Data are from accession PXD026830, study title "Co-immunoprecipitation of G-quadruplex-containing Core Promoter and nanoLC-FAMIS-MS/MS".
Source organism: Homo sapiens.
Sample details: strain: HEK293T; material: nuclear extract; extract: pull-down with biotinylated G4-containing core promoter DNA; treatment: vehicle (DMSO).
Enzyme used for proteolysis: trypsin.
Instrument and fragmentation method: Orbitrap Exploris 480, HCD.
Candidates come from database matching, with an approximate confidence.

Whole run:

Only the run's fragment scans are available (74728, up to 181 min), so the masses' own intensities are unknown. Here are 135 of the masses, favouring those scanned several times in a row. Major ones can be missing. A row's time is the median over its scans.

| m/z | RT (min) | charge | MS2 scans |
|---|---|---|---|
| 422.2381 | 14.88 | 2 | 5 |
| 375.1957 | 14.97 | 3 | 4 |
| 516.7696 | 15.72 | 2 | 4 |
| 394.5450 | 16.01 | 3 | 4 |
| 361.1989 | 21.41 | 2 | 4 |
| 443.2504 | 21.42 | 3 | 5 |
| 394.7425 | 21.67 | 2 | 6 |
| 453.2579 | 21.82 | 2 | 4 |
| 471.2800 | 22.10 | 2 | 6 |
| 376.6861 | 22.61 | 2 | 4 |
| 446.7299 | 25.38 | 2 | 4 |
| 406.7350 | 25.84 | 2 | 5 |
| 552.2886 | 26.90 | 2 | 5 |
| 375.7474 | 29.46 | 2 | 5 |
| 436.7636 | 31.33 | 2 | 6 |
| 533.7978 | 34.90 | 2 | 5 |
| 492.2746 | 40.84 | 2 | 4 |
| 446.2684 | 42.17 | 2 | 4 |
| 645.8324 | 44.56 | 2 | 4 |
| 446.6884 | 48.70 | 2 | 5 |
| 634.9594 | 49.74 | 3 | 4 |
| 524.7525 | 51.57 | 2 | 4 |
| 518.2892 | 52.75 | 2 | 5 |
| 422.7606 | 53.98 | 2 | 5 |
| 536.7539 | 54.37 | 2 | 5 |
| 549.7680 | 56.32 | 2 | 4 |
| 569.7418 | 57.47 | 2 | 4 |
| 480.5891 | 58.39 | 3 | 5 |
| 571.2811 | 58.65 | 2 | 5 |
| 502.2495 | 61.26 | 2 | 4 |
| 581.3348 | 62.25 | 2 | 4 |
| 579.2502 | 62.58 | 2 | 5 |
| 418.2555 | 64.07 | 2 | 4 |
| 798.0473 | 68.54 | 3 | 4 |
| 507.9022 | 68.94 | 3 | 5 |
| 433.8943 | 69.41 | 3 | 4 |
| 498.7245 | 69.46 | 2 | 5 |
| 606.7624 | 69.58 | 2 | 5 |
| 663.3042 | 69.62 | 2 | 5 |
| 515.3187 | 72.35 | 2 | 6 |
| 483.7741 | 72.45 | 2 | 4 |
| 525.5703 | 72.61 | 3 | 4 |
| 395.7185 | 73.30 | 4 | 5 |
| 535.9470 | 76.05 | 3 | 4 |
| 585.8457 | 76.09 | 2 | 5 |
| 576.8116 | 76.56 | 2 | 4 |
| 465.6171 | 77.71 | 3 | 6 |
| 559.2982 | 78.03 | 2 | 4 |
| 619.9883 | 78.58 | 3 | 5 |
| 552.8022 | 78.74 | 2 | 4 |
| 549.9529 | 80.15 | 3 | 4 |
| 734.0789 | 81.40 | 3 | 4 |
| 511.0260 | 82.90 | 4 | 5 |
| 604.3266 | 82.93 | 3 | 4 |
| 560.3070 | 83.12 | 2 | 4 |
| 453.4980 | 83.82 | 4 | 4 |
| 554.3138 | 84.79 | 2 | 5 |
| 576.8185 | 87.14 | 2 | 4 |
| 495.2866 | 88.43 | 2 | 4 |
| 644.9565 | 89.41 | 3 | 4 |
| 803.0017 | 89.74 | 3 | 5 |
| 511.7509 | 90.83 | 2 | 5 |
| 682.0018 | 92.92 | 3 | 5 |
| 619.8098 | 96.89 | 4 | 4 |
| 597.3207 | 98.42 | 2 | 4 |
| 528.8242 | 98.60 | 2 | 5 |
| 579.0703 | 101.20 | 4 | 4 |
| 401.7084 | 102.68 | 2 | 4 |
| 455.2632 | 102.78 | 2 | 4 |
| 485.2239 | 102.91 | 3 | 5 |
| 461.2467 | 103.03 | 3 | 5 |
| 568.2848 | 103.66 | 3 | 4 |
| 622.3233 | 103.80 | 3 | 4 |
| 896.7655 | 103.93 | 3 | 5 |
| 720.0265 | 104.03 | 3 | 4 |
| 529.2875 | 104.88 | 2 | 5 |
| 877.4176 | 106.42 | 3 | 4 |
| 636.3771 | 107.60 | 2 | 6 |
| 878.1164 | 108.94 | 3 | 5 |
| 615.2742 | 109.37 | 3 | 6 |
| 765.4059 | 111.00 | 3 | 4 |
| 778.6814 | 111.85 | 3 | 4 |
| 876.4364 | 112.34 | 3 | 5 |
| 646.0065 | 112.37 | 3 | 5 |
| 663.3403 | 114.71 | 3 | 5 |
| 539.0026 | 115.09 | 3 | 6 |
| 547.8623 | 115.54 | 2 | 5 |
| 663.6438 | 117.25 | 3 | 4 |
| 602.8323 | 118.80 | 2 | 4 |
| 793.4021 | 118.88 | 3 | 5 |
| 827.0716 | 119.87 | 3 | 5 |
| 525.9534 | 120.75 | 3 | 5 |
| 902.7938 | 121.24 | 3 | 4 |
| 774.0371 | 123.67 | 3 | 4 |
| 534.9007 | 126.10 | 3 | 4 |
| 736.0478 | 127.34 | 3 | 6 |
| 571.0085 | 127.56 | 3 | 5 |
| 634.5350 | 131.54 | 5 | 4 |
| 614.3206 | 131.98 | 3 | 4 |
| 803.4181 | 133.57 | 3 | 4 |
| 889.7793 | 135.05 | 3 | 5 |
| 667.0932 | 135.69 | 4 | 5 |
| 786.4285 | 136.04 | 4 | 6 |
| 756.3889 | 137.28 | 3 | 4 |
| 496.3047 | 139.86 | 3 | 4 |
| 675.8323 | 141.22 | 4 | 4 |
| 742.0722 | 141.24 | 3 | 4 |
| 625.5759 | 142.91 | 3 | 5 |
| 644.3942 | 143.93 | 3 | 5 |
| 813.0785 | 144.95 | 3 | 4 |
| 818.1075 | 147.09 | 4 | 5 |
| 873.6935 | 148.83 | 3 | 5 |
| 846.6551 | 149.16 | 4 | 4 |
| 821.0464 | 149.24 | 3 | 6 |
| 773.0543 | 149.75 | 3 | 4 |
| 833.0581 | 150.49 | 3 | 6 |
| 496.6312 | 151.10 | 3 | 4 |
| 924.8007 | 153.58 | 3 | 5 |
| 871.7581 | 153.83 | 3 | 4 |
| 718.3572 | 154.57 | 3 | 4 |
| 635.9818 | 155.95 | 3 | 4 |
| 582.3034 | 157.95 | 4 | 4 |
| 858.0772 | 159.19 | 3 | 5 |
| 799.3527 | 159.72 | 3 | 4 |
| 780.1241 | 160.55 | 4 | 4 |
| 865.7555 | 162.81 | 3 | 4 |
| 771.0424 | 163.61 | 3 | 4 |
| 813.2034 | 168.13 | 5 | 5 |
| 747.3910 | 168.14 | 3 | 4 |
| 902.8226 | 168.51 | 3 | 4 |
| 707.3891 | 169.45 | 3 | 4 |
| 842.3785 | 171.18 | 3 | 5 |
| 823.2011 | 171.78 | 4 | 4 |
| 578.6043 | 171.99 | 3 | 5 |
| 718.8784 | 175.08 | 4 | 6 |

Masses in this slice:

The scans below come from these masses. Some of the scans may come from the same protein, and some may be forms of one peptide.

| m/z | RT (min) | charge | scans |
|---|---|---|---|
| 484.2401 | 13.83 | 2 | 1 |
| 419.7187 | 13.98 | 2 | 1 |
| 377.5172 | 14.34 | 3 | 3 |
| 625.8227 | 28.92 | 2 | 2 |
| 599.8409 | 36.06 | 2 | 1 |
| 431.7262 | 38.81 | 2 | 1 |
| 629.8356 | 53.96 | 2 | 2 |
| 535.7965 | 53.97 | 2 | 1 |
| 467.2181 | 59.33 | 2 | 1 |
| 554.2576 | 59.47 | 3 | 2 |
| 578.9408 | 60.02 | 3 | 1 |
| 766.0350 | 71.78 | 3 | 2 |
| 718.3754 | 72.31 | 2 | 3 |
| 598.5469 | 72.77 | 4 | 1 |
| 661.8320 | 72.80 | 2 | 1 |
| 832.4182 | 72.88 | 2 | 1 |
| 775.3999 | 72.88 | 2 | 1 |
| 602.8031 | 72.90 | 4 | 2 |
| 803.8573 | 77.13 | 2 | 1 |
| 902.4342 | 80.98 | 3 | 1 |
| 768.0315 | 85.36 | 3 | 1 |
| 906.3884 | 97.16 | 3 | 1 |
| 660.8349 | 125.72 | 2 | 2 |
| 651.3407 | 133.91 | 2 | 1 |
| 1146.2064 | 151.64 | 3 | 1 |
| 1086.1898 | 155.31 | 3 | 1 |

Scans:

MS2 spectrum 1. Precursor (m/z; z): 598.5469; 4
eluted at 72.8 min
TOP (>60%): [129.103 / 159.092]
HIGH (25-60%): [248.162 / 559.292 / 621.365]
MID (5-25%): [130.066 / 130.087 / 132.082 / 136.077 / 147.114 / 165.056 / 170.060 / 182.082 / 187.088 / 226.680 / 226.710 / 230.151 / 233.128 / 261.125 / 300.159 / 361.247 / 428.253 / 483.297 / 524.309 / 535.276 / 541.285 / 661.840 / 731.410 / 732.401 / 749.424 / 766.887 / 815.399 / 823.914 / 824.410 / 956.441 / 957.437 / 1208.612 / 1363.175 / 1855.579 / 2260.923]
ID: KLGEMWNN[Ammonia-loss]LNDSEKQPYITK
Certainty: 0.65
From: High mobility group protein B3 (HMGB3, O15347), if the peptide is right
Ions assigned: y1 +K 147.114, y2 +T 248.162, y3 +I 361.247, y4 +Y 524.309, y5 +P 621.365, y6 +Q 749.424, y10 1208.612, y11 2+ +N 661.840, y13 2+ +N[Ammonia-loss]L 766.887, y14 2+ +N 823.914, b4 428.253, b5 +M 559.292, b8 +WNN[Ammonia-loss] 956.441, y1-H2O 129.103, y1-NH3 130.087, y2-H2O 230.151, y6-H2O 731.410, y6-NH3 732.401, y14-NH3 2+ 815.399, b5-H2O 541.285, internal PY-CO 233.128, internal PY 261.125, internal LGE 300.159, immonium Y 136.077, immonium W 159.092

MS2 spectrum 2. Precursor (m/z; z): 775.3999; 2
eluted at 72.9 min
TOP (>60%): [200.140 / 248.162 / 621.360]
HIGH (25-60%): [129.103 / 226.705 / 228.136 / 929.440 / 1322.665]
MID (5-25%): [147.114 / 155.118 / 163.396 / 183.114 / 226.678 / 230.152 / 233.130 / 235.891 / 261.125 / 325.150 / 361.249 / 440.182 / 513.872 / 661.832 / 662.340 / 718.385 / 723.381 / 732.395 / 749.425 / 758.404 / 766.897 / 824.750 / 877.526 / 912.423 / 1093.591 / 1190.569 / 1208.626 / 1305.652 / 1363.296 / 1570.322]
ID: NLNDSEKQPYITK
Certainty: 0.99
From: High mobility group protein B3 (HMGB3, O15347)
Ions assigned: y1 +K 147.114, y2 +T 248.162, y3 +I 361.249, y5 +PY 621.360, y6 +Q 749.425, y7 +K 877.526, y9 +SE 1093.591, y10 +D 1208.626, y11 +N 1322.665, y11 2+ 661.832, y12 2+ +L 718.385, b2 +NL 228.136, b8 929.440, y1-H2O 129.103, y2-H2O 230.152, y6-NH3 732.395, y11-NH3 1305.652, b3-NH3 325.150, b4-NH3 440.182, b8-NH3 912.423, a2 200.140, precursor-NH3 2+ 766.897, internal PY-CO 233.130, internal PY 261.125

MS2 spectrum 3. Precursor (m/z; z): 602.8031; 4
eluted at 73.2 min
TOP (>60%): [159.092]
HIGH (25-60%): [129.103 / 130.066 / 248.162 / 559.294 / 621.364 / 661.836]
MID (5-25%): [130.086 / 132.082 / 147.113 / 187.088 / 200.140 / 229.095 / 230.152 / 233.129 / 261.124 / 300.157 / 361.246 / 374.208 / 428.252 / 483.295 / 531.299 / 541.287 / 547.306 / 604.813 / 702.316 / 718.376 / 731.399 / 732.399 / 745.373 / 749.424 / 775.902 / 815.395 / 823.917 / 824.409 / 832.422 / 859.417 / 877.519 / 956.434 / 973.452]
Compared with scan 2, this peptide measures about 858.40 Da heavier. The peaks in common include that scan's y1, y2, y3, y5, y6, y7, y11 2+ and y12 2+.
ID: KLGEMWNNLNDSEKQPYITK
Certainty: 0.99
From: High mobility group protein B3 (HMGB3, O15347)
Ions assigned: y1 +K 147.113, y2 +T 248.162, y3 +I 361.246, y5 +PY 621.364, y6 +Q 749.424, y7 +K 877.519, y9 2+ +SE 547.306, y10 2+ +D 604.813, y11 2+ +N 661.836, y12 2+ +L 718.376, y14 2+ +NN 832.422, b4 428.252, b5 +M 559.294, b6 +W 745.373, b7 +N 859.417, b8 +N 973.452, y1-H2O 129.103, y1-NH3 130.086, y2-H2O 230.152, y6-NH3 732.399, b5-H2O 541.287, b8-NH3 956.434, a5 531.299, internal NN 229.095, internal PY-CO 233.129, internal PY 261.124, internal LGE 300.157, internal PYI 374.208, immonium W 159.092

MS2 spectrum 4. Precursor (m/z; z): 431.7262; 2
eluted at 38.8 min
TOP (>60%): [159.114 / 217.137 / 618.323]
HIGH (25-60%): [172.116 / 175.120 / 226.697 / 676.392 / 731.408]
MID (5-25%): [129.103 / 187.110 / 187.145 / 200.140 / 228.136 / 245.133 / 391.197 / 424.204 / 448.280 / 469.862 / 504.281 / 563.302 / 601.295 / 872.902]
ID: MLNLTDR
Certainty: 0.99
From: Homeobox protein Hox-D11 (HOXD11, P31277) (or a close relative)
Ions assigned: y1 +R 175.120, y3 +TD 391.197, y4 +L 504.281, y5 +N 618.323, y6 +L 731.408, b2 +ML 245.133, y5-NH3 601.295, a2 217.137, internal LN-CO 200.140, internal LN 228.136

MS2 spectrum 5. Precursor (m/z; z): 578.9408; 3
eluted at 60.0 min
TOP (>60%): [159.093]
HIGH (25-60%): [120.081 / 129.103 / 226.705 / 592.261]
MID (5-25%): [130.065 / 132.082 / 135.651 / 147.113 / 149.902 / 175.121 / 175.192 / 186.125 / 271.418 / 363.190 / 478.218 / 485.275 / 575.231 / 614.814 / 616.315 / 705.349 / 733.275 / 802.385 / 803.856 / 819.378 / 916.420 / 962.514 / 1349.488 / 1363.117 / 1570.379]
ID: [Carbamidomethyl]-KLGEMWNNLNDSEK
Certainty: 0.70
From: High mobility group protein B3 (HMGB3, O15347), if the peptide is right
Ions assigned: y1 +K 147.113, y3 +SE 363.190, y4 +D 478.218, y5 +N 592.261, y6 +L 705.349, b1 +[Carbamidomethyl]-K 186.125, b4 +LGE 485.275, b5 +M 616.315, y1-H2O 129.103, y5-NH3 575.231, immonium W 159.093

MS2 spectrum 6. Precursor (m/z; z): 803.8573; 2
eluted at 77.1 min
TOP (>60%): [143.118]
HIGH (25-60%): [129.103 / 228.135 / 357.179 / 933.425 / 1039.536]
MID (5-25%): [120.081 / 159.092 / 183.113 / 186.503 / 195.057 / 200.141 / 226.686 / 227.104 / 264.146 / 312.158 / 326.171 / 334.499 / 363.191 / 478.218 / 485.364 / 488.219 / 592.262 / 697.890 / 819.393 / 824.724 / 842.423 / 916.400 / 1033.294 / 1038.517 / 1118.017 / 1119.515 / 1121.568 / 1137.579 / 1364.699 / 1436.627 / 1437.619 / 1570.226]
ID: [Carbamidomethyl]-LGEMWNNLNDSEK
Certainty: 0.90
From: High mobility group protein B3 (HMGB3, O15347)
Ions assigned: y3 +SEK 363.191, y4 +D 478.218, y5 +N 592.262, y7 +NL 819.393, y8 +N 933.425, y9 +W 1119.515, y12 +GEM 1436.627, b2 +[Carbamidomethyl]-LG 228.135, b3 +E 357.179, b4 +M 488.219, y1-H2O 129.103, y8-NH3 916.400, a1 143.118, a2 200.141, immonium W 159.092, y12 iso1 1437.619

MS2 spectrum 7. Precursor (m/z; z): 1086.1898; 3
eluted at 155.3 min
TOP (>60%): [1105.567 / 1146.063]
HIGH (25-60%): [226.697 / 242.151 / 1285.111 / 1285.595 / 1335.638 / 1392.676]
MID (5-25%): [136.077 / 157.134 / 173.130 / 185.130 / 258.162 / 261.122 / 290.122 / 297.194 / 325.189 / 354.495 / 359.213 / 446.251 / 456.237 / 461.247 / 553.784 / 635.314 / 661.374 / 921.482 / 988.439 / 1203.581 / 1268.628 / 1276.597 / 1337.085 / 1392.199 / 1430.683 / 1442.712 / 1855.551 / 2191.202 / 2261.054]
ID: LAGMTLTYDPTTAAIQNGFYPSPYSIATNR + a sodium ion in place of a proton (+21.982 Da) (site open)
Certainty: 0.40
From: RNA-binding motif, single-stranded-interacting protein 1 (RBMS1, P29558), if the peptide is right
Ions assigned: y4 461.247, y6 +SI 661.374, y8 +PY 921.482, y10 +PS 1105.567, y11 +Y 1268.628, y22 2+ 1203.581, y23 2+ +Y 1285.111, y24 2+ +T 1335.638, y25 2+ +L 1392.199, y26 2+ +T 1442.712, b2 +LA 185.130, b3 +G 242.151, b9 988.439, y23-NH3 2+ 1276.597, b5-H2O 456.237, a2 157.134, immonium Y 136.077

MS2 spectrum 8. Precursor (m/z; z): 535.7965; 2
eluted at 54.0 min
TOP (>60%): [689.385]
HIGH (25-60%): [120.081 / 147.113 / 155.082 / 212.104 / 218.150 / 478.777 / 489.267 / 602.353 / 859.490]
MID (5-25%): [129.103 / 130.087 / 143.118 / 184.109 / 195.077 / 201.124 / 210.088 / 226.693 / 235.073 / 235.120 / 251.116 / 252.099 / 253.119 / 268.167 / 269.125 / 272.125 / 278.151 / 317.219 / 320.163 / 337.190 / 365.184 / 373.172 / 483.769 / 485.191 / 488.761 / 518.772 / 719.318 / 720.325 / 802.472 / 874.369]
ID: NPGISIGDVAK
Certainty: 0.99
From: High mobility group protein B3 (HMGB3, O15347)
Ions assigned: y1 +K 147.113, y2 +A 218.150, y3 +V 317.219, y5 +GD 489.267, y6 +I 602.353, y7 +S 689.385, y8 +I 802.472, y9 +G 859.490, y10 2+ +P 478.777, b2 +NP 212.104, b3 +G 269.125, y1-H2O 129.103, y1-NH3 130.087, y2-NH3 201.124, b2-NH3 195.077, b3-H2O 251.116, b3-NH3 252.099, b4-NH3 365.184, a2 184.109, internal PG 155.082, internal PGI 268.167, internal GDV 272.125, internal SIGD 373.172

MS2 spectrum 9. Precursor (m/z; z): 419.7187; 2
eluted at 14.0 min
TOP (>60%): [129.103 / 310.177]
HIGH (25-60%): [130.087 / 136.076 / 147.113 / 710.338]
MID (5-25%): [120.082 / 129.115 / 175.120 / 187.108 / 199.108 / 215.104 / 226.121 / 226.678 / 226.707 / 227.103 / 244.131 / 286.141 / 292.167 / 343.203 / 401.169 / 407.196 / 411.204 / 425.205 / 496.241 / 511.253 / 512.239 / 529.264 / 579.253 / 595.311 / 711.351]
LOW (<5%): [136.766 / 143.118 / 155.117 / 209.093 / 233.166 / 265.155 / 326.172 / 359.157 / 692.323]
ID: KDVADYK
Certainty: 0.99
From: High mobility group protein B3 (HMGB3, O15347)
Ions assigned: y1 +K 147.113, y2 +Y 310.177, y3 +D 425.205, y4 +A 496.241, y5 +V 595.311, y6 +D 710.338, b2 +KD 244.131, b3 +V 343.203, b5 +AD 529.264, b6 +Y 692.323, y1-H2O 129.103, y1-NH3 130.087, y2-H2O 292.167, y3-H2O 407.196, b2-H2O 226.121, b2-NH3 227.103, b3-NH3 326.172, b4-NH3 2+ 199.108, b5-H2O 511.253, b5-NH3 512.239, precursor-NH3 2+ 411.204, internal DV-CO 187.108, internal DV 215.104, internal DVA 286.141, internal DVAD 401.169, immonium Y 136.076

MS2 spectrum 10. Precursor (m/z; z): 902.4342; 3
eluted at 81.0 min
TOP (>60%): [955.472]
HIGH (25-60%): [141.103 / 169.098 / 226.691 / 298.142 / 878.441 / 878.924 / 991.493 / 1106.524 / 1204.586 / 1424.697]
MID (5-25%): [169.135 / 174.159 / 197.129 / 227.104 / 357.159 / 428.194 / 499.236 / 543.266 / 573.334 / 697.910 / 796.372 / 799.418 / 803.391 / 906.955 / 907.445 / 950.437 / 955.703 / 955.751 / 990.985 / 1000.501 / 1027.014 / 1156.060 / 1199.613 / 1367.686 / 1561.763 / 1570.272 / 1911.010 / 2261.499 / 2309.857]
ID: APEPVC[Carbamidomethyl]AAPGPPHGPAGAASNFYSAVGR
Certainty: 0.90
From: Homeobox protein Hox-D11 (HOXD11, P31277)
Ions assigned: y7 799.418, y9 +SN 1000.501, y14 1367.686, y15 +G 1424.697, y16 +H 1561.763, y18 2+ +PP 878.441, y19 2+ +G 906.955, y20 2+ +P 955.472, y21 2+ +A 990.985, y23 2+ +C[Carbamidomethyl]A 1106.524, y24 2+ +V 1156.060, y25 2+ +P 1204.586, y25 3+ 803.391, b2 +AP 169.098, b3 +E 298.142, b8 796.372, b10 +PG 950.437, a2 141.103, internal PV-CO 169.135, internal PV 197.129, internal PE 227.104, internal PVC[Carbamidomethyl] 357.159, internal PVC[Carbamidomethyl]AA 499.236, y21 2+ iso1 991.493

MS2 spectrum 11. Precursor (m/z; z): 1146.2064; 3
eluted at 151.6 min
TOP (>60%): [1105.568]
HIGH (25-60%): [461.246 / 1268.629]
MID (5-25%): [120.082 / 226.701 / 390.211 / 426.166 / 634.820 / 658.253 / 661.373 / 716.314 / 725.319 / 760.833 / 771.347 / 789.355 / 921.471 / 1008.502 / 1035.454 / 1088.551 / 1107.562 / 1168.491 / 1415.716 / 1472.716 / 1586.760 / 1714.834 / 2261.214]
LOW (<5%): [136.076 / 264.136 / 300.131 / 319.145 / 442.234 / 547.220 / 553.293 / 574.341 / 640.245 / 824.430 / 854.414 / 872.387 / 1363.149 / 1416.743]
ID: EGEAGMTLTYDPTTAAIQNGFYPSPYSIATNR
Certainty: 0.90
From: a variant or close relative of RNA-binding motif, single-stranded-interacting protein 1 (RBMS1, P29558)
Ions assigned: y3 +TNR 390.211, y4 +A 461.246, y5 +I 574.341, y6 +S 661.373, y7 +Y 824.430, y8 +P 921.471, y9 +S 1008.502, y10 +P 1105.568, y10 2+ 553.293, y11 +Y 1268.629, y11 2+ 634.820, y12 +F 1415.716, y13 +G 1472.716, y14 +N 1586.760, y15 +Q 1714.834, b8 789.355, b11 +TYD 1168.491, y10-NH3 1088.551, b5-H2O 426.166, b7-H2O 658.253, b8-H2O 771.347, b9-H2O 872.387, b10-H2O 1035.454, internal QNG 300.131, internal PTTAA 442.234, immonium F 120.082, immonium Y 136.076

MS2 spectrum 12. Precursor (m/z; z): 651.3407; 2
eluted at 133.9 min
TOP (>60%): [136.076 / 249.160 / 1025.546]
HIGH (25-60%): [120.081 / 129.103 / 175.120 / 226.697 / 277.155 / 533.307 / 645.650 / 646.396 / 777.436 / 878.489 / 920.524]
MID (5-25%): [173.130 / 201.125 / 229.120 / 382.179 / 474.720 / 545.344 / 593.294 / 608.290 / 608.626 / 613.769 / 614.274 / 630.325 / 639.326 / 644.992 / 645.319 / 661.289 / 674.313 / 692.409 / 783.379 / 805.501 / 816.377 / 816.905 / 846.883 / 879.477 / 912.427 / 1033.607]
ID: IYLYDTSNGKK
Certainty: 0.90
From: Tudor and KH domain-containing protein (TDRKH, Q9Y2W6)
Ions assigned: y5 533.307, y8 +YDT 912.427, y9 +L 1025.546, b2 +IY 277.155, y1-H2O 129.103, a2 249.160, immonium Y 136.076
Probably mixed in: NTHATTHNAYDLEVIDIFKIER (4+, m/z 650.83): y1 175.120, y4 545.344, y5 692.409, y7 920.524, y8 1033.607

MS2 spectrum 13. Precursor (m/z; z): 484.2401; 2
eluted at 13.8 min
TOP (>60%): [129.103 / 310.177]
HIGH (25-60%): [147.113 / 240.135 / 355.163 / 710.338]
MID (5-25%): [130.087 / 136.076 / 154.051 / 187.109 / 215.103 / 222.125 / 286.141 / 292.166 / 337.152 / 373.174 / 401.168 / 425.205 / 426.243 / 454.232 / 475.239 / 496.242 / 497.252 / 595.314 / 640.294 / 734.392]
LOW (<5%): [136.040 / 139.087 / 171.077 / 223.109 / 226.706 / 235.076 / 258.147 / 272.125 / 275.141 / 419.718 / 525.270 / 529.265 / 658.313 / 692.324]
Against scan 9, the neutral mass is about 129.04 Da heavier. Recurring here: that scan's y1, y2, y3, y4, y5 and y6. Shifted by that mass: that scan's b2 to 373.174 (b3 here), b5 to 658.313 (b6 here).
ID: EKDVADYK
Certainty: 0.99
From: High mobility group protein B3 (HMGB3, O15347)
Ions assigned: y1 +K 147.113, y2 +Y 310.177, y3 +D 425.205, y4 +A 496.242, y5 +V 595.314, y6 +D 710.338, y7 2+ +K 419.718, b2 +EK 258.147, b3 +D 373.174, b6 +VAD 658.313, y1-H2O 129.103, y1-NH3 130.087, y2-H2O 292.166, y6-H2O 692.324, b2-H2O 240.135, b3-H2O 355.163, b4-H2O 454.232, b5-H2O 525.270, b6-H2O 640.294, precursor-H2O 2+ 475.239, internal DV-CO 187.109, internal DV 215.103, internal DVA 286.141, internal DVAD 401.168, immonium Y 136.076

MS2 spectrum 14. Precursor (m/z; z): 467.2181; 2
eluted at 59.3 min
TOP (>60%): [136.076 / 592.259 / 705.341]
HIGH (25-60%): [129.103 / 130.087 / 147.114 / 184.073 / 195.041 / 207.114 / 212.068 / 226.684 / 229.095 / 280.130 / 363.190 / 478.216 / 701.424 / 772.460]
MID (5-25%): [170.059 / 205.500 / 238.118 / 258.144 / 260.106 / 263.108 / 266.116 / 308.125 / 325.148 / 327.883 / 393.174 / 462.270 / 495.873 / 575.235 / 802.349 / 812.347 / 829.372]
Relative to scan 6, this peptide measures about 673.28 Da lighter. Recurring here: scan 6's y3, y4 and y5.
ID: NNLNDSEK
Certainty: 0.99
From: High mobility group protein B3 (HMGB3, O15347)
Ions assigned: y1 +K 147.114, y3 +SE 363.190, y4 +D 478.216, y5 +N 592.259, y6 +L 705.341, b2 +NN 229.095, y1-H2O 129.103, y1-NH3 130.087, y2-H2O 258.144, y5-NH3 575.235, y7-NH3 802.349, b2-NH3 212.068, b3-NH3 325.148

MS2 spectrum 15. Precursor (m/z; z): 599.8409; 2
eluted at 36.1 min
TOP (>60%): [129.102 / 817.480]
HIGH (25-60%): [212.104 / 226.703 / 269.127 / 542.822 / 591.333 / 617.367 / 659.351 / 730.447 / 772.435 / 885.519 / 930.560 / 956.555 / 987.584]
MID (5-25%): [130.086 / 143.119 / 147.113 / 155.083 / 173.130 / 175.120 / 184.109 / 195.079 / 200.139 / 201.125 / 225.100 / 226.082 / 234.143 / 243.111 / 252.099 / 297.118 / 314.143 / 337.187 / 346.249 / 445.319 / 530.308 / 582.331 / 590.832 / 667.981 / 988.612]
Relative to scan 8, the neutral mass is about 128.09 Da heavier. Shared peaks include scan 8's b2, b3 and y1. Moved by the same mass: scan 8's y2 to 346.249 (y3 here), y3 to 445.319 (y4 here), y5 to 617.367 (y6 here), y6 to 730.447 (y7 here), y7 to 817.480 (y8 here).
ID: NPGISIGDVAKK
Certainty: 0.99
From: High mobility group protein B3 (HMGB3, O15347)
Ions assigned: y1 +K 147.113, y3 +AK 346.249, y4 +V 445.319, y6 +GD 617.367, y7 +I 730.447, y8 +S 817.480, y9 +I 930.560, y10 +G 987.584, y11 2+ +P 542.822, b2 +NP 212.104, b3 +G 269.127, b6 +ISI 582.331, y1-H2O 129.102, y1-NH3 130.086, b2-NH3 195.079, b3-NH3 252.099, a2 184.109, precursor-H2O 2+ 590.832, precursor-NH3 2+ 591.333, internal PG 155.083, internal IS-CO 173.130, internal AK 200.139, internal IS 201.125

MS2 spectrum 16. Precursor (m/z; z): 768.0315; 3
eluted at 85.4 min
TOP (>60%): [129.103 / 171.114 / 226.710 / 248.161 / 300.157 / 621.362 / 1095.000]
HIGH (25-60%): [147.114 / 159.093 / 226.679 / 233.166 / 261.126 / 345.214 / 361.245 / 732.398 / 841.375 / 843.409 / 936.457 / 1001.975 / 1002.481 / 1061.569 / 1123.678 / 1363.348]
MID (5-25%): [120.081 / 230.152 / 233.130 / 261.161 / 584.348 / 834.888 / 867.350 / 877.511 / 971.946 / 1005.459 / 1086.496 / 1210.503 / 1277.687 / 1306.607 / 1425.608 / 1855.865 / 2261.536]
Compared with scan 3, the neutral mass is about 106.11 Da lighter. Recurring here: that scan's y1, y2, y3, y5 and y7.
ID: LGEMWNNLNDSEKQPYITK with a sodium ion in place of a proton (+21.982 Da); the site is not settled
Certainty: 0.90
From: High mobility group protein B3 (HMGB3, O15347)
Ions assigned: y1 +K 147.114, y2 +T 248.161, y3 +I 361.245, y5 +PY 621.362, y7 +KQ 877.511, y14 2+ 843.409, y15 2+ +W 936.457, y16 2+ +M 1001.975, y18 2+ +GE 1095.000, b2 +LG 171.114, b3 +E 300.157, b14 2+ 841.375, y1-H2O 129.103, y2-H2O 230.152, y6-NH3 732.398, y14-NH3 2+ 834.888, y18-NH3 2+ 1086.496, internal PY-CO 233.130, internal PY 261.126, immonium W 159.093, y16 2+ iso1 1002.481

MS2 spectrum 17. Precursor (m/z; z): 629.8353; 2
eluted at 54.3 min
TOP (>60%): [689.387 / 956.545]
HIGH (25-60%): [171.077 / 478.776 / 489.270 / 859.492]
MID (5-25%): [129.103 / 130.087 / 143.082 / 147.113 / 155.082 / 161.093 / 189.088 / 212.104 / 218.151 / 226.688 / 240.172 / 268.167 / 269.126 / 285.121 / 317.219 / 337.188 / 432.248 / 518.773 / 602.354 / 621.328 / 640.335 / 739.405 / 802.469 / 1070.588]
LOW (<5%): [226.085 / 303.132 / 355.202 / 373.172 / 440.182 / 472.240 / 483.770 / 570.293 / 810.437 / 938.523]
Against scan 8, this peptide measures about 188.08 Da heavier. Recurring here: that scan's y2, y3, y5, y6, y7, y8, y9 and y10 2+.
ID: STNPGISIGDVAK
Certainty: 0.99
From: High mobility group protein B3 (HMGB3, O15347)
Ions assigned: y1 +K 147.113, y2 +A 218.151, y3 +V 317.219, y4 +D 432.248, y5 +G 489.270, y6 +I 602.354, y7 +S 689.387, y8 +I 802.469, y9 +G 859.492, y10 +P 956.545, y10 2+ 478.776, y11 +N 1070.588, b2 +ST 189.088, b3 +N 303.132, b6 +PGI 570.293, y1-H2O 129.103, y1-NH3 130.087, y5-NH3 472.240, b2-H2O 171.077, b3-H2O 285.121, b5-NH3 440.182, a2 161.093, precursor-NH3 2+ 621.328, internal PG 155.082, internal NP 212.104, internal PGI 268.167, internal NPG 269.126, internal PGIS 355.202, internal SIGD 373.172

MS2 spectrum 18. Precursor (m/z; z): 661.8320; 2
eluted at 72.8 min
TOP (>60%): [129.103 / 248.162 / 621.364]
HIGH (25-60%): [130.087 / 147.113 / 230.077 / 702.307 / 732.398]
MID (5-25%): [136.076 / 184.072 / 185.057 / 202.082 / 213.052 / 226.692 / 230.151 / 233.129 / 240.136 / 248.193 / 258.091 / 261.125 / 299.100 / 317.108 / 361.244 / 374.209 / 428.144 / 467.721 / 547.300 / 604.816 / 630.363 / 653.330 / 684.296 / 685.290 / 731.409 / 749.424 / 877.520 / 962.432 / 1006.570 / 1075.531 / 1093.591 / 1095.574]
Relative to scan 2, the neutral mass is about 227.14 Da lighter. Recurring here: scan 2's y1, y2, y3, y5, y6, y7 and y9. Moved by the same mass, divided by the ion's charge: scan 2's b8 to 702.307 (b6 here), y12 2+ to 604.816 (y10 2+ here).
ID: NDSEKQPYITK
Certainty: 0.99
From: High mobility group protein B3 (HMGB3, O15347)
Ions assigned: y1 +K 147.113, y2 +T 248.162, y3 +I 361.244, y5 +PY 621.364, y6 +Q 749.424, y7 +K 877.520, y8 +E 1006.570, y9 +S 1093.591, y9 2+ 547.300, y10 2+ +D 604.816, b2 +ND 230.077, b3 +S 317.108, b6 +EKQ 702.307, b8 +PY 962.432, y1-H2O 129.103, y1-NH3 130.087, y2-H2O 230.151, y6-H2O 731.409, y6-NH3 732.398, b2-NH3 213.052, b3-H2O 299.100, b4-H2O 428.144, b6-H2O 684.296, b6-NH3 685.290, a2 202.082, precursor-NH3 2+ 653.330, internal PY-CO 233.129, internal PY 261.125, internal PYI 374.209, immonium Y 136.076

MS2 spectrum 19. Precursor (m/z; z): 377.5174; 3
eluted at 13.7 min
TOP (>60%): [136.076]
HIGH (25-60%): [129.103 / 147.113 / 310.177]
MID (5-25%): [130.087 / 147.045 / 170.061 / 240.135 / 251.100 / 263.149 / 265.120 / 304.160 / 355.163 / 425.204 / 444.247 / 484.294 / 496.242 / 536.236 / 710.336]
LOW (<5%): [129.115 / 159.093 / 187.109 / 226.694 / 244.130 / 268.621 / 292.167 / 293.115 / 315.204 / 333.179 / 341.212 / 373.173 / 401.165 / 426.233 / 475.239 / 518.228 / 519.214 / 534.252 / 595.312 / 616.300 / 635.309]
Compared with scan 13, the neutral mass is about 163.06 Da heavier. Shared peaks include scan 13's y1, y2, y3, y4, y5 and y6. Shifted by that mass: scan 13's b3 to 536.236 (b4 here).
ID: YEKDVADYK
Certainty: 0.99
From: High mobility group protein B3 (HMGB3, O15347)
Ions assigned: y1 +K 147.113, y2 +Y 310.177, y3 +D 425.204, y4 +A 496.242, y5 +V 595.312, y6 +D 710.336, b2 +YE 293.115, b4 +KD 536.236, b4 2+ 268.621, b5 +V 635.309, y1-H2O 129.103, y1-NH3 130.087, y2-H2O 292.167, y8-H2O 2+ 475.239, b4-H2O 518.228, b4-NH3 519.214, a2 265.120, internal KD 244.130, internal EKD-H2O 355.163, internal EKD 373.173, internal DVAD 401.165, immonium Y 136.076

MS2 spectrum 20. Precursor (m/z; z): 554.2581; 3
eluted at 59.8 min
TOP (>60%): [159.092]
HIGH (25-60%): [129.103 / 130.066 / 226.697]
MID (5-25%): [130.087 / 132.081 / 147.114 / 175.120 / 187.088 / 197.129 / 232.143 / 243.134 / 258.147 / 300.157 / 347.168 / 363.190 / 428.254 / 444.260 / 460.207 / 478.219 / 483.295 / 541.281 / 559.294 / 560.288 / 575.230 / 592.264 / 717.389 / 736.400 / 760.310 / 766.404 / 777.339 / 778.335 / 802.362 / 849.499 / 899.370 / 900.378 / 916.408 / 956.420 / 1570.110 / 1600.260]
Relative to scan 6, the neutral mass is about 54.05 Da heavier. Recurring here: that scan's y3, y4 and y5.
ID: KLGEMWNN[Ammonia-loss]LNDSEK
Certainty: 0.60
Next best: KLGEMWN[Ammonia-loss]NLNDSEK, 0.10
From: High mobility group protein B3 (HMGB3, O15347), if the peptide is right
Ions assigned under the best match: y1 +K 147.114, y3 +SE 363.190, y4 +D 478.219, y5 +N 592.264, y7 +N[Ammonia-loss]L 802.362, y8 +N 916.408, b4 428.254, b5 +M 559.294, y1-H2O 129.103, y1-NH3 130.087, y2-H2O 258.147, y2-NH3 2+ 130.066, y4-H2O 460.207, y5-NH3 575.230, y8-NH3 899.370, b5-H2O 541.281, internal LGE 300.157, immonium W 159.092

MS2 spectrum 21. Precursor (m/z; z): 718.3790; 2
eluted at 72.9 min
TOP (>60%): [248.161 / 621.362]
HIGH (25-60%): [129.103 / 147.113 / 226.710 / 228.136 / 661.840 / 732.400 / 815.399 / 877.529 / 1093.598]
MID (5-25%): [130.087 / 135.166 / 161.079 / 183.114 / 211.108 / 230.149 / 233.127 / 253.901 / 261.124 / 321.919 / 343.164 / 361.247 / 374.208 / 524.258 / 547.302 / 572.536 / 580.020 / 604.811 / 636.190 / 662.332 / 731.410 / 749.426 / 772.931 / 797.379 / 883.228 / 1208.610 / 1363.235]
Relative to scan 18, this peptide measures about 113.09 Da heavier. Recurring here: that scan's y2, y3, y5, y6, y7, y9, y9 2+ and y10 2+. Shifted by that mass: scan 18's b2 to 343.164 (b3 here), b6 to 815.399 (b7 here).
ID: LNDSEKQPYITK
Certainty: 0.90
From: High mobility group protein B3 (HMGB3, O15347)
Ions assigned: y1 +K 147.113, y2 +T 248.161, y3 +I 361.247, y5 +PY 621.362, y6 +Q 749.426, y7 +K 877.529, y9 +SE 1093.598, y9 2+ 547.302, y10 +D 1208.610, y10 2+ 604.811, y11 2+ +N 661.840, b2 +LN 228.136, b3 +D 343.164, b7 815.399, y1-H2O 129.103, y1-NH3 130.087, y2-H2O 230.149, y6-H2O 731.410, y6-NH3 732.400, b2-NH3 211.108, b7-H2O 797.379, internal PY 261.124, internal PYI 374.208

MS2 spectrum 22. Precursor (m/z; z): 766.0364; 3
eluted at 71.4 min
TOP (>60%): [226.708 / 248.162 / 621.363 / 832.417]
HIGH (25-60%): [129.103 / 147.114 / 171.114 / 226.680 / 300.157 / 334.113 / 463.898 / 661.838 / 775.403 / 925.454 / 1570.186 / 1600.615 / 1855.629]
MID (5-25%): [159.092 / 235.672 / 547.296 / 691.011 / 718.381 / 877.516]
Relative to scan 16, this peptide measures about 5.99 Da lighter. The peaks in common include that scan's b2, b3, y1, y2, y5 and y7.
ID: LGEM[Oxidation]WNNLNDSEKQPYITK
Certainty: 0.99
From: High mobility group protein B3 (HMGB3, O15347)
Ions assigned: y1 +K 147.114, y2 +T 248.162, y5 +PYI 621.363, y7 +KQ 877.516, y9 2+ +SE 547.296, y11 2+ +ND 661.838, y12 2+ +L 718.381, y13 2+ +N 775.403, y14 2+ +N 832.417, y15 2+ +W 925.454, b2 +LG 171.114, b3 +E 300.157, y1-H2O 129.103, immonium W 159.092

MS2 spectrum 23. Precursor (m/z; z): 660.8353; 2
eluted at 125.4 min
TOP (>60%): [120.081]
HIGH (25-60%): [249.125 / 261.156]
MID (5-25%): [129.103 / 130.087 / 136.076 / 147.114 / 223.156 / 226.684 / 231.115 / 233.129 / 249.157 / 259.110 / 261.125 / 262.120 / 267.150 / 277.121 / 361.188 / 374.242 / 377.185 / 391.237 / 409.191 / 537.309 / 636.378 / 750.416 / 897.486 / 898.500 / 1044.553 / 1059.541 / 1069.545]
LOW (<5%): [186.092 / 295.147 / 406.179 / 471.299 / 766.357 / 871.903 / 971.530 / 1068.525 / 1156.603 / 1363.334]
ID: EFFFNVYINK
Certainty: 0.99
From: Homeobox protein Hox-D11 (HOXD11, P31277) (or a close relative)
Ions assigned: y1 +K 147.114, y2 +N 261.156, y3 +I 374.242, y4 +Y 537.309, y5 +V 636.378, y6 +N 750.416, y7 +F 897.486, y8 +F 1044.553, b2 +EF 277.121, y1-H2O 129.103, y1-NH3 130.087, b2-H2O 259.110, b3-H2O 406.179, b6-H2O 766.357, a2 249.125, internal FN 262.120, internal FF-CO 267.150, internal FF 295.147, internal FNV 361.188, internal NVY 377.185, internal FFN 409.191, immonium F 120.081, immonium Y 136.076

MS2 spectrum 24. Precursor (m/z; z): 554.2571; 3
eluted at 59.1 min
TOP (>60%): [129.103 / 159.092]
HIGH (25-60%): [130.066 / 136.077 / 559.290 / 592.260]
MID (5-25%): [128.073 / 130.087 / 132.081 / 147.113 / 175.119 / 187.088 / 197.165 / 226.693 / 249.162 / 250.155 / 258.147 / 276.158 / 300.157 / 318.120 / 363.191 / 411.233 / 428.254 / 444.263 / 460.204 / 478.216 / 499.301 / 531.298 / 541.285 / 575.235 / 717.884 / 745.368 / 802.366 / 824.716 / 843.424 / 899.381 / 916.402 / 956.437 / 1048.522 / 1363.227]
Compared with scan 6, the neutral mass is about 54.05 Da heavier. Shared peaks include that scan's y3, y4 and y5.
ID: KLGEMWNN[Ammonia-loss]LNDSEK
Certainty: 0.55
Next best: KLGEMWN[Ammonia-loss]NLNDSEK, 0.15
From: High mobility group protein B3 (HMGB3, O15347), if the peptide is right
Ions assigned under the best match: y1 +K 147.113, y2 +E 276.158, y3 +S 363.191, y4 +D 478.216, y5 +N 592.260, y7 +N[Ammonia-loss]L 802.366, y8 +N 916.402, b4 428.254, b5 +M 559.290, b6 +W 745.368, b8 +NN[Ammonia-loss] 956.437, y1-H2O 129.103, y1-NH3 130.087, y2-H2O 258.147, y2-NH3 2+ 130.066, y4-H2O 460.204, y5-NH3 575.235, y8-NH3 899.381, b4-NH3 411.233, b5-H2O 541.285, a5 531.298, internal LGE 300.157, immonium W 159.092

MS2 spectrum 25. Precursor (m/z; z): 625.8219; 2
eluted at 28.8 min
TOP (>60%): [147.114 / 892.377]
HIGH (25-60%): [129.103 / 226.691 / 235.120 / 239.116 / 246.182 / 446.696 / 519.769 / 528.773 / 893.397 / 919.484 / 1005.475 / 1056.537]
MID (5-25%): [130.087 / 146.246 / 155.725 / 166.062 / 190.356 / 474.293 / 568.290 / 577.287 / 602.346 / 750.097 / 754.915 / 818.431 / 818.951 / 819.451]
ID: PPHTTDQDLVK
Certainty: 0.99
From: RNA-binding motif, single-stranded-interacting protein 1 (RBMS1, P29558)
Ions assigned: y1 +K 147.114, y2 +V 246.182, y4 +DL 474.293, y5 +Q 602.346, y7 +TD 818.431, y8 +T 919.484, y9 +H 1056.537, y9 2+ 528.773, y10 2+ +P 577.287, b8 892.377, b8 2+ 446.696, b9 +L 1005.475, y1-H2O 129.103, y1-NH3 130.087, y9-H2O 2+ 519.769, y10-H2O 2+ 568.290, internal PH 235.120, internal HT 239.116

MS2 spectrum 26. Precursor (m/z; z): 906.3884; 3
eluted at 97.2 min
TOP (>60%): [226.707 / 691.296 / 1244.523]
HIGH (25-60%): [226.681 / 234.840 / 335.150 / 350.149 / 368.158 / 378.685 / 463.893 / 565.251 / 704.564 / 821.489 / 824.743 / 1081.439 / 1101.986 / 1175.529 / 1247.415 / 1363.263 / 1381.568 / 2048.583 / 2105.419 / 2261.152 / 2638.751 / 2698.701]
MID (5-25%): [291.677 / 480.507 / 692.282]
ID: ETHFNNLYSMVHYC[Carbamidomethyl]ENITEC[Carbamidomethyl]R
Certainty: 0.90
From: RecQ-like DNA helicase BLM (BLM, P54132)
Ions assigned: y2 +C[Carbamidomethyl]R 335.150, y4 +TE 565.251, y8 1081.439, y9 +Y 1244.523, y10 +H 1381.568, y10 2+ 691.296, y17 2+ 1101.986, y18 2+ +F 1175.529, b3 +ETH 368.158, b3-H2O 350.149

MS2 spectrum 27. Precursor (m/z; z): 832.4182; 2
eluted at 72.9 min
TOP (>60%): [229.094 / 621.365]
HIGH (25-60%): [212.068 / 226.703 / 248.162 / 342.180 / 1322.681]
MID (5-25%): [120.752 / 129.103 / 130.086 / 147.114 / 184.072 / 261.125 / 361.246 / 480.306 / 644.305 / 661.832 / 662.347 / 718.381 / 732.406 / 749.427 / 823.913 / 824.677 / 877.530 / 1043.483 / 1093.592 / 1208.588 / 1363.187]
Against scan 2, the neutral mass is about 114.04 Da heavier. Shared peaks include scan 2's y3, y5, y6, y7, y9, y11, y11 2+ and y12 2+. Shifted by that mass: scan 2's b2 to 342.180 (b3 here), b8 to 1043.483 (b9 here).
ID: NNLNDSEKQPYITK
Certainty: 0.99
From: High mobility group protein B3 (HMGB3, O15347)
Ions assigned: y1 +K 147.114, y2 +T 248.162, y3 +I 361.246, y5 +PY 621.365, y6 +Q 749.427, y7 +K 877.530, y9 +SE 1093.592, y11 +ND 1322.681, y11 2+ 661.832, y12 2+ +L 718.381, b2 +NN 229.094, b3 +L 342.180, b9 1043.483, y1-H2O 129.103, y1-NH3 130.086, y6-NH3 732.406, b2-NH3 212.068, precursor-NH3 2+ 823.913, internal PY 261.125

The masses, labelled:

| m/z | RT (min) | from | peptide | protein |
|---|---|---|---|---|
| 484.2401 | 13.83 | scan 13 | EKDVADYK | HMGB3 |
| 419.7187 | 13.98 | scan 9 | KDVADYK | HMGB3 |
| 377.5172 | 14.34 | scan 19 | YEKDVADYK | HMGB3 |
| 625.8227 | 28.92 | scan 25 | PPHTTDQDLVK | RBMS1 |
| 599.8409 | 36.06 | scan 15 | NPGISIGDVAKK | HMGB3 |
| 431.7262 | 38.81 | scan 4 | MLNLTDR | HOXD11 (or a close relative) |
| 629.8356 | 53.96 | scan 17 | STNPGISIGDVAK | HMGB3 |
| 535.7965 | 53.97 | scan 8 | NPGISIGDVAK | HMGB3 |
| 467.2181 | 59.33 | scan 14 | NNLNDSEK | HMGB3 |
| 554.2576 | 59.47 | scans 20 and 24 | KLGEMWNN[Ammonia-loss]LNDSEK (uncertain) | HMGB3, if the peptide is right |
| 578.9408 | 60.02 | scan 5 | [Carbamidomethyl]-KLGEMWNNLNDSEK (uncertain) | HMGB3, if the peptide is right |
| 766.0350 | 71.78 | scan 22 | LGEM[Oxidation]WNNLNDSEKQPYITK | HMGB3 |
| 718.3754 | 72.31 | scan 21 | LNDSEKQPYITK | HMGB3 |
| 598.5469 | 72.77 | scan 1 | KLGEMWNN[Ammonia-loss]LNDSEKQPYITK (uncertain) | HMGB3, if the peptide is right |
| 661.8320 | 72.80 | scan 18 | NDSEKQPYITK | HMGB3 |
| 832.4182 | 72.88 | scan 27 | NNLNDSEKQPYITK | HMGB3 |
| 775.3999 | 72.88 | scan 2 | NLNDSEKQPYITK | HMGB3 |
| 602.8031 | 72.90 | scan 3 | KLGEMWNNLNDSEKQPYITK | HMGB3 |
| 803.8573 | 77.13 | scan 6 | [Carbamidomethyl]-LGEMWNNLNDSEK | HMGB3 |
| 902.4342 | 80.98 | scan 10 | APEPVC[Carbamidomethyl]AAPGPPHGPAGAASNFYSAVGR | HOXD11 |
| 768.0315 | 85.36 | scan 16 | LGEMWNNLNDSEKQPYITK, carrying a sodium ion in place of a proton (+21.982 Da) at an undetermined site | HMGB3 |
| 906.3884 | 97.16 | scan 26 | ETHFNNLYSMVHYC[Carbamidomethyl]ENITEC[Carbamidomethyl]R | BLM |
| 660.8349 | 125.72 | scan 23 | EFFFNVYINK | HOXD11 (or a close relative) |
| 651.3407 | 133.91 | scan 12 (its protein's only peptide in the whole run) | IYLYDTSNGKK | TDRKH (rests on one peptide) |
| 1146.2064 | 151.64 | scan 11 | EGEAGMTLTYDPTTAAIQNGFYPSPYSIATNR | a variant or close relative of RBMS1 |
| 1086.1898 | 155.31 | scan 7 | LAGMTLTYDPTTAAIQNGFYPSPYSIATNR + a sodium ion in place of a proton (+21.982 Da) (site open) (only a guess) | RBMS1, if the peptide is right |

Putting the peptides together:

- Scans 2, 3, 6, 8, 9, 13, 14, 15, 16, 17, 18, 19, 21, 22 and 27: 14 peptides of High mobility group protein B3 (HMGB3, O15347). These scans cover residues 113-145 and 153-161 of its 200 residues. Scans 1, 5, 20 and 24 may belong here too.
- Scans 4, 10 and 23: 3 peptides of Homeobox protein Hox-D11 (HOXD11, P31277). These scans cover residues 143-170, 284-293 and 302-308 of its 338 residues. 2 of the peptides could also come from a close relative.
- Scans 11 and 25: 2 peptides of RNA-binding motif, single-stranded-interacting protein 1 (RBMS1, P29558) or of its close relatives. Scan 7 may belong here too.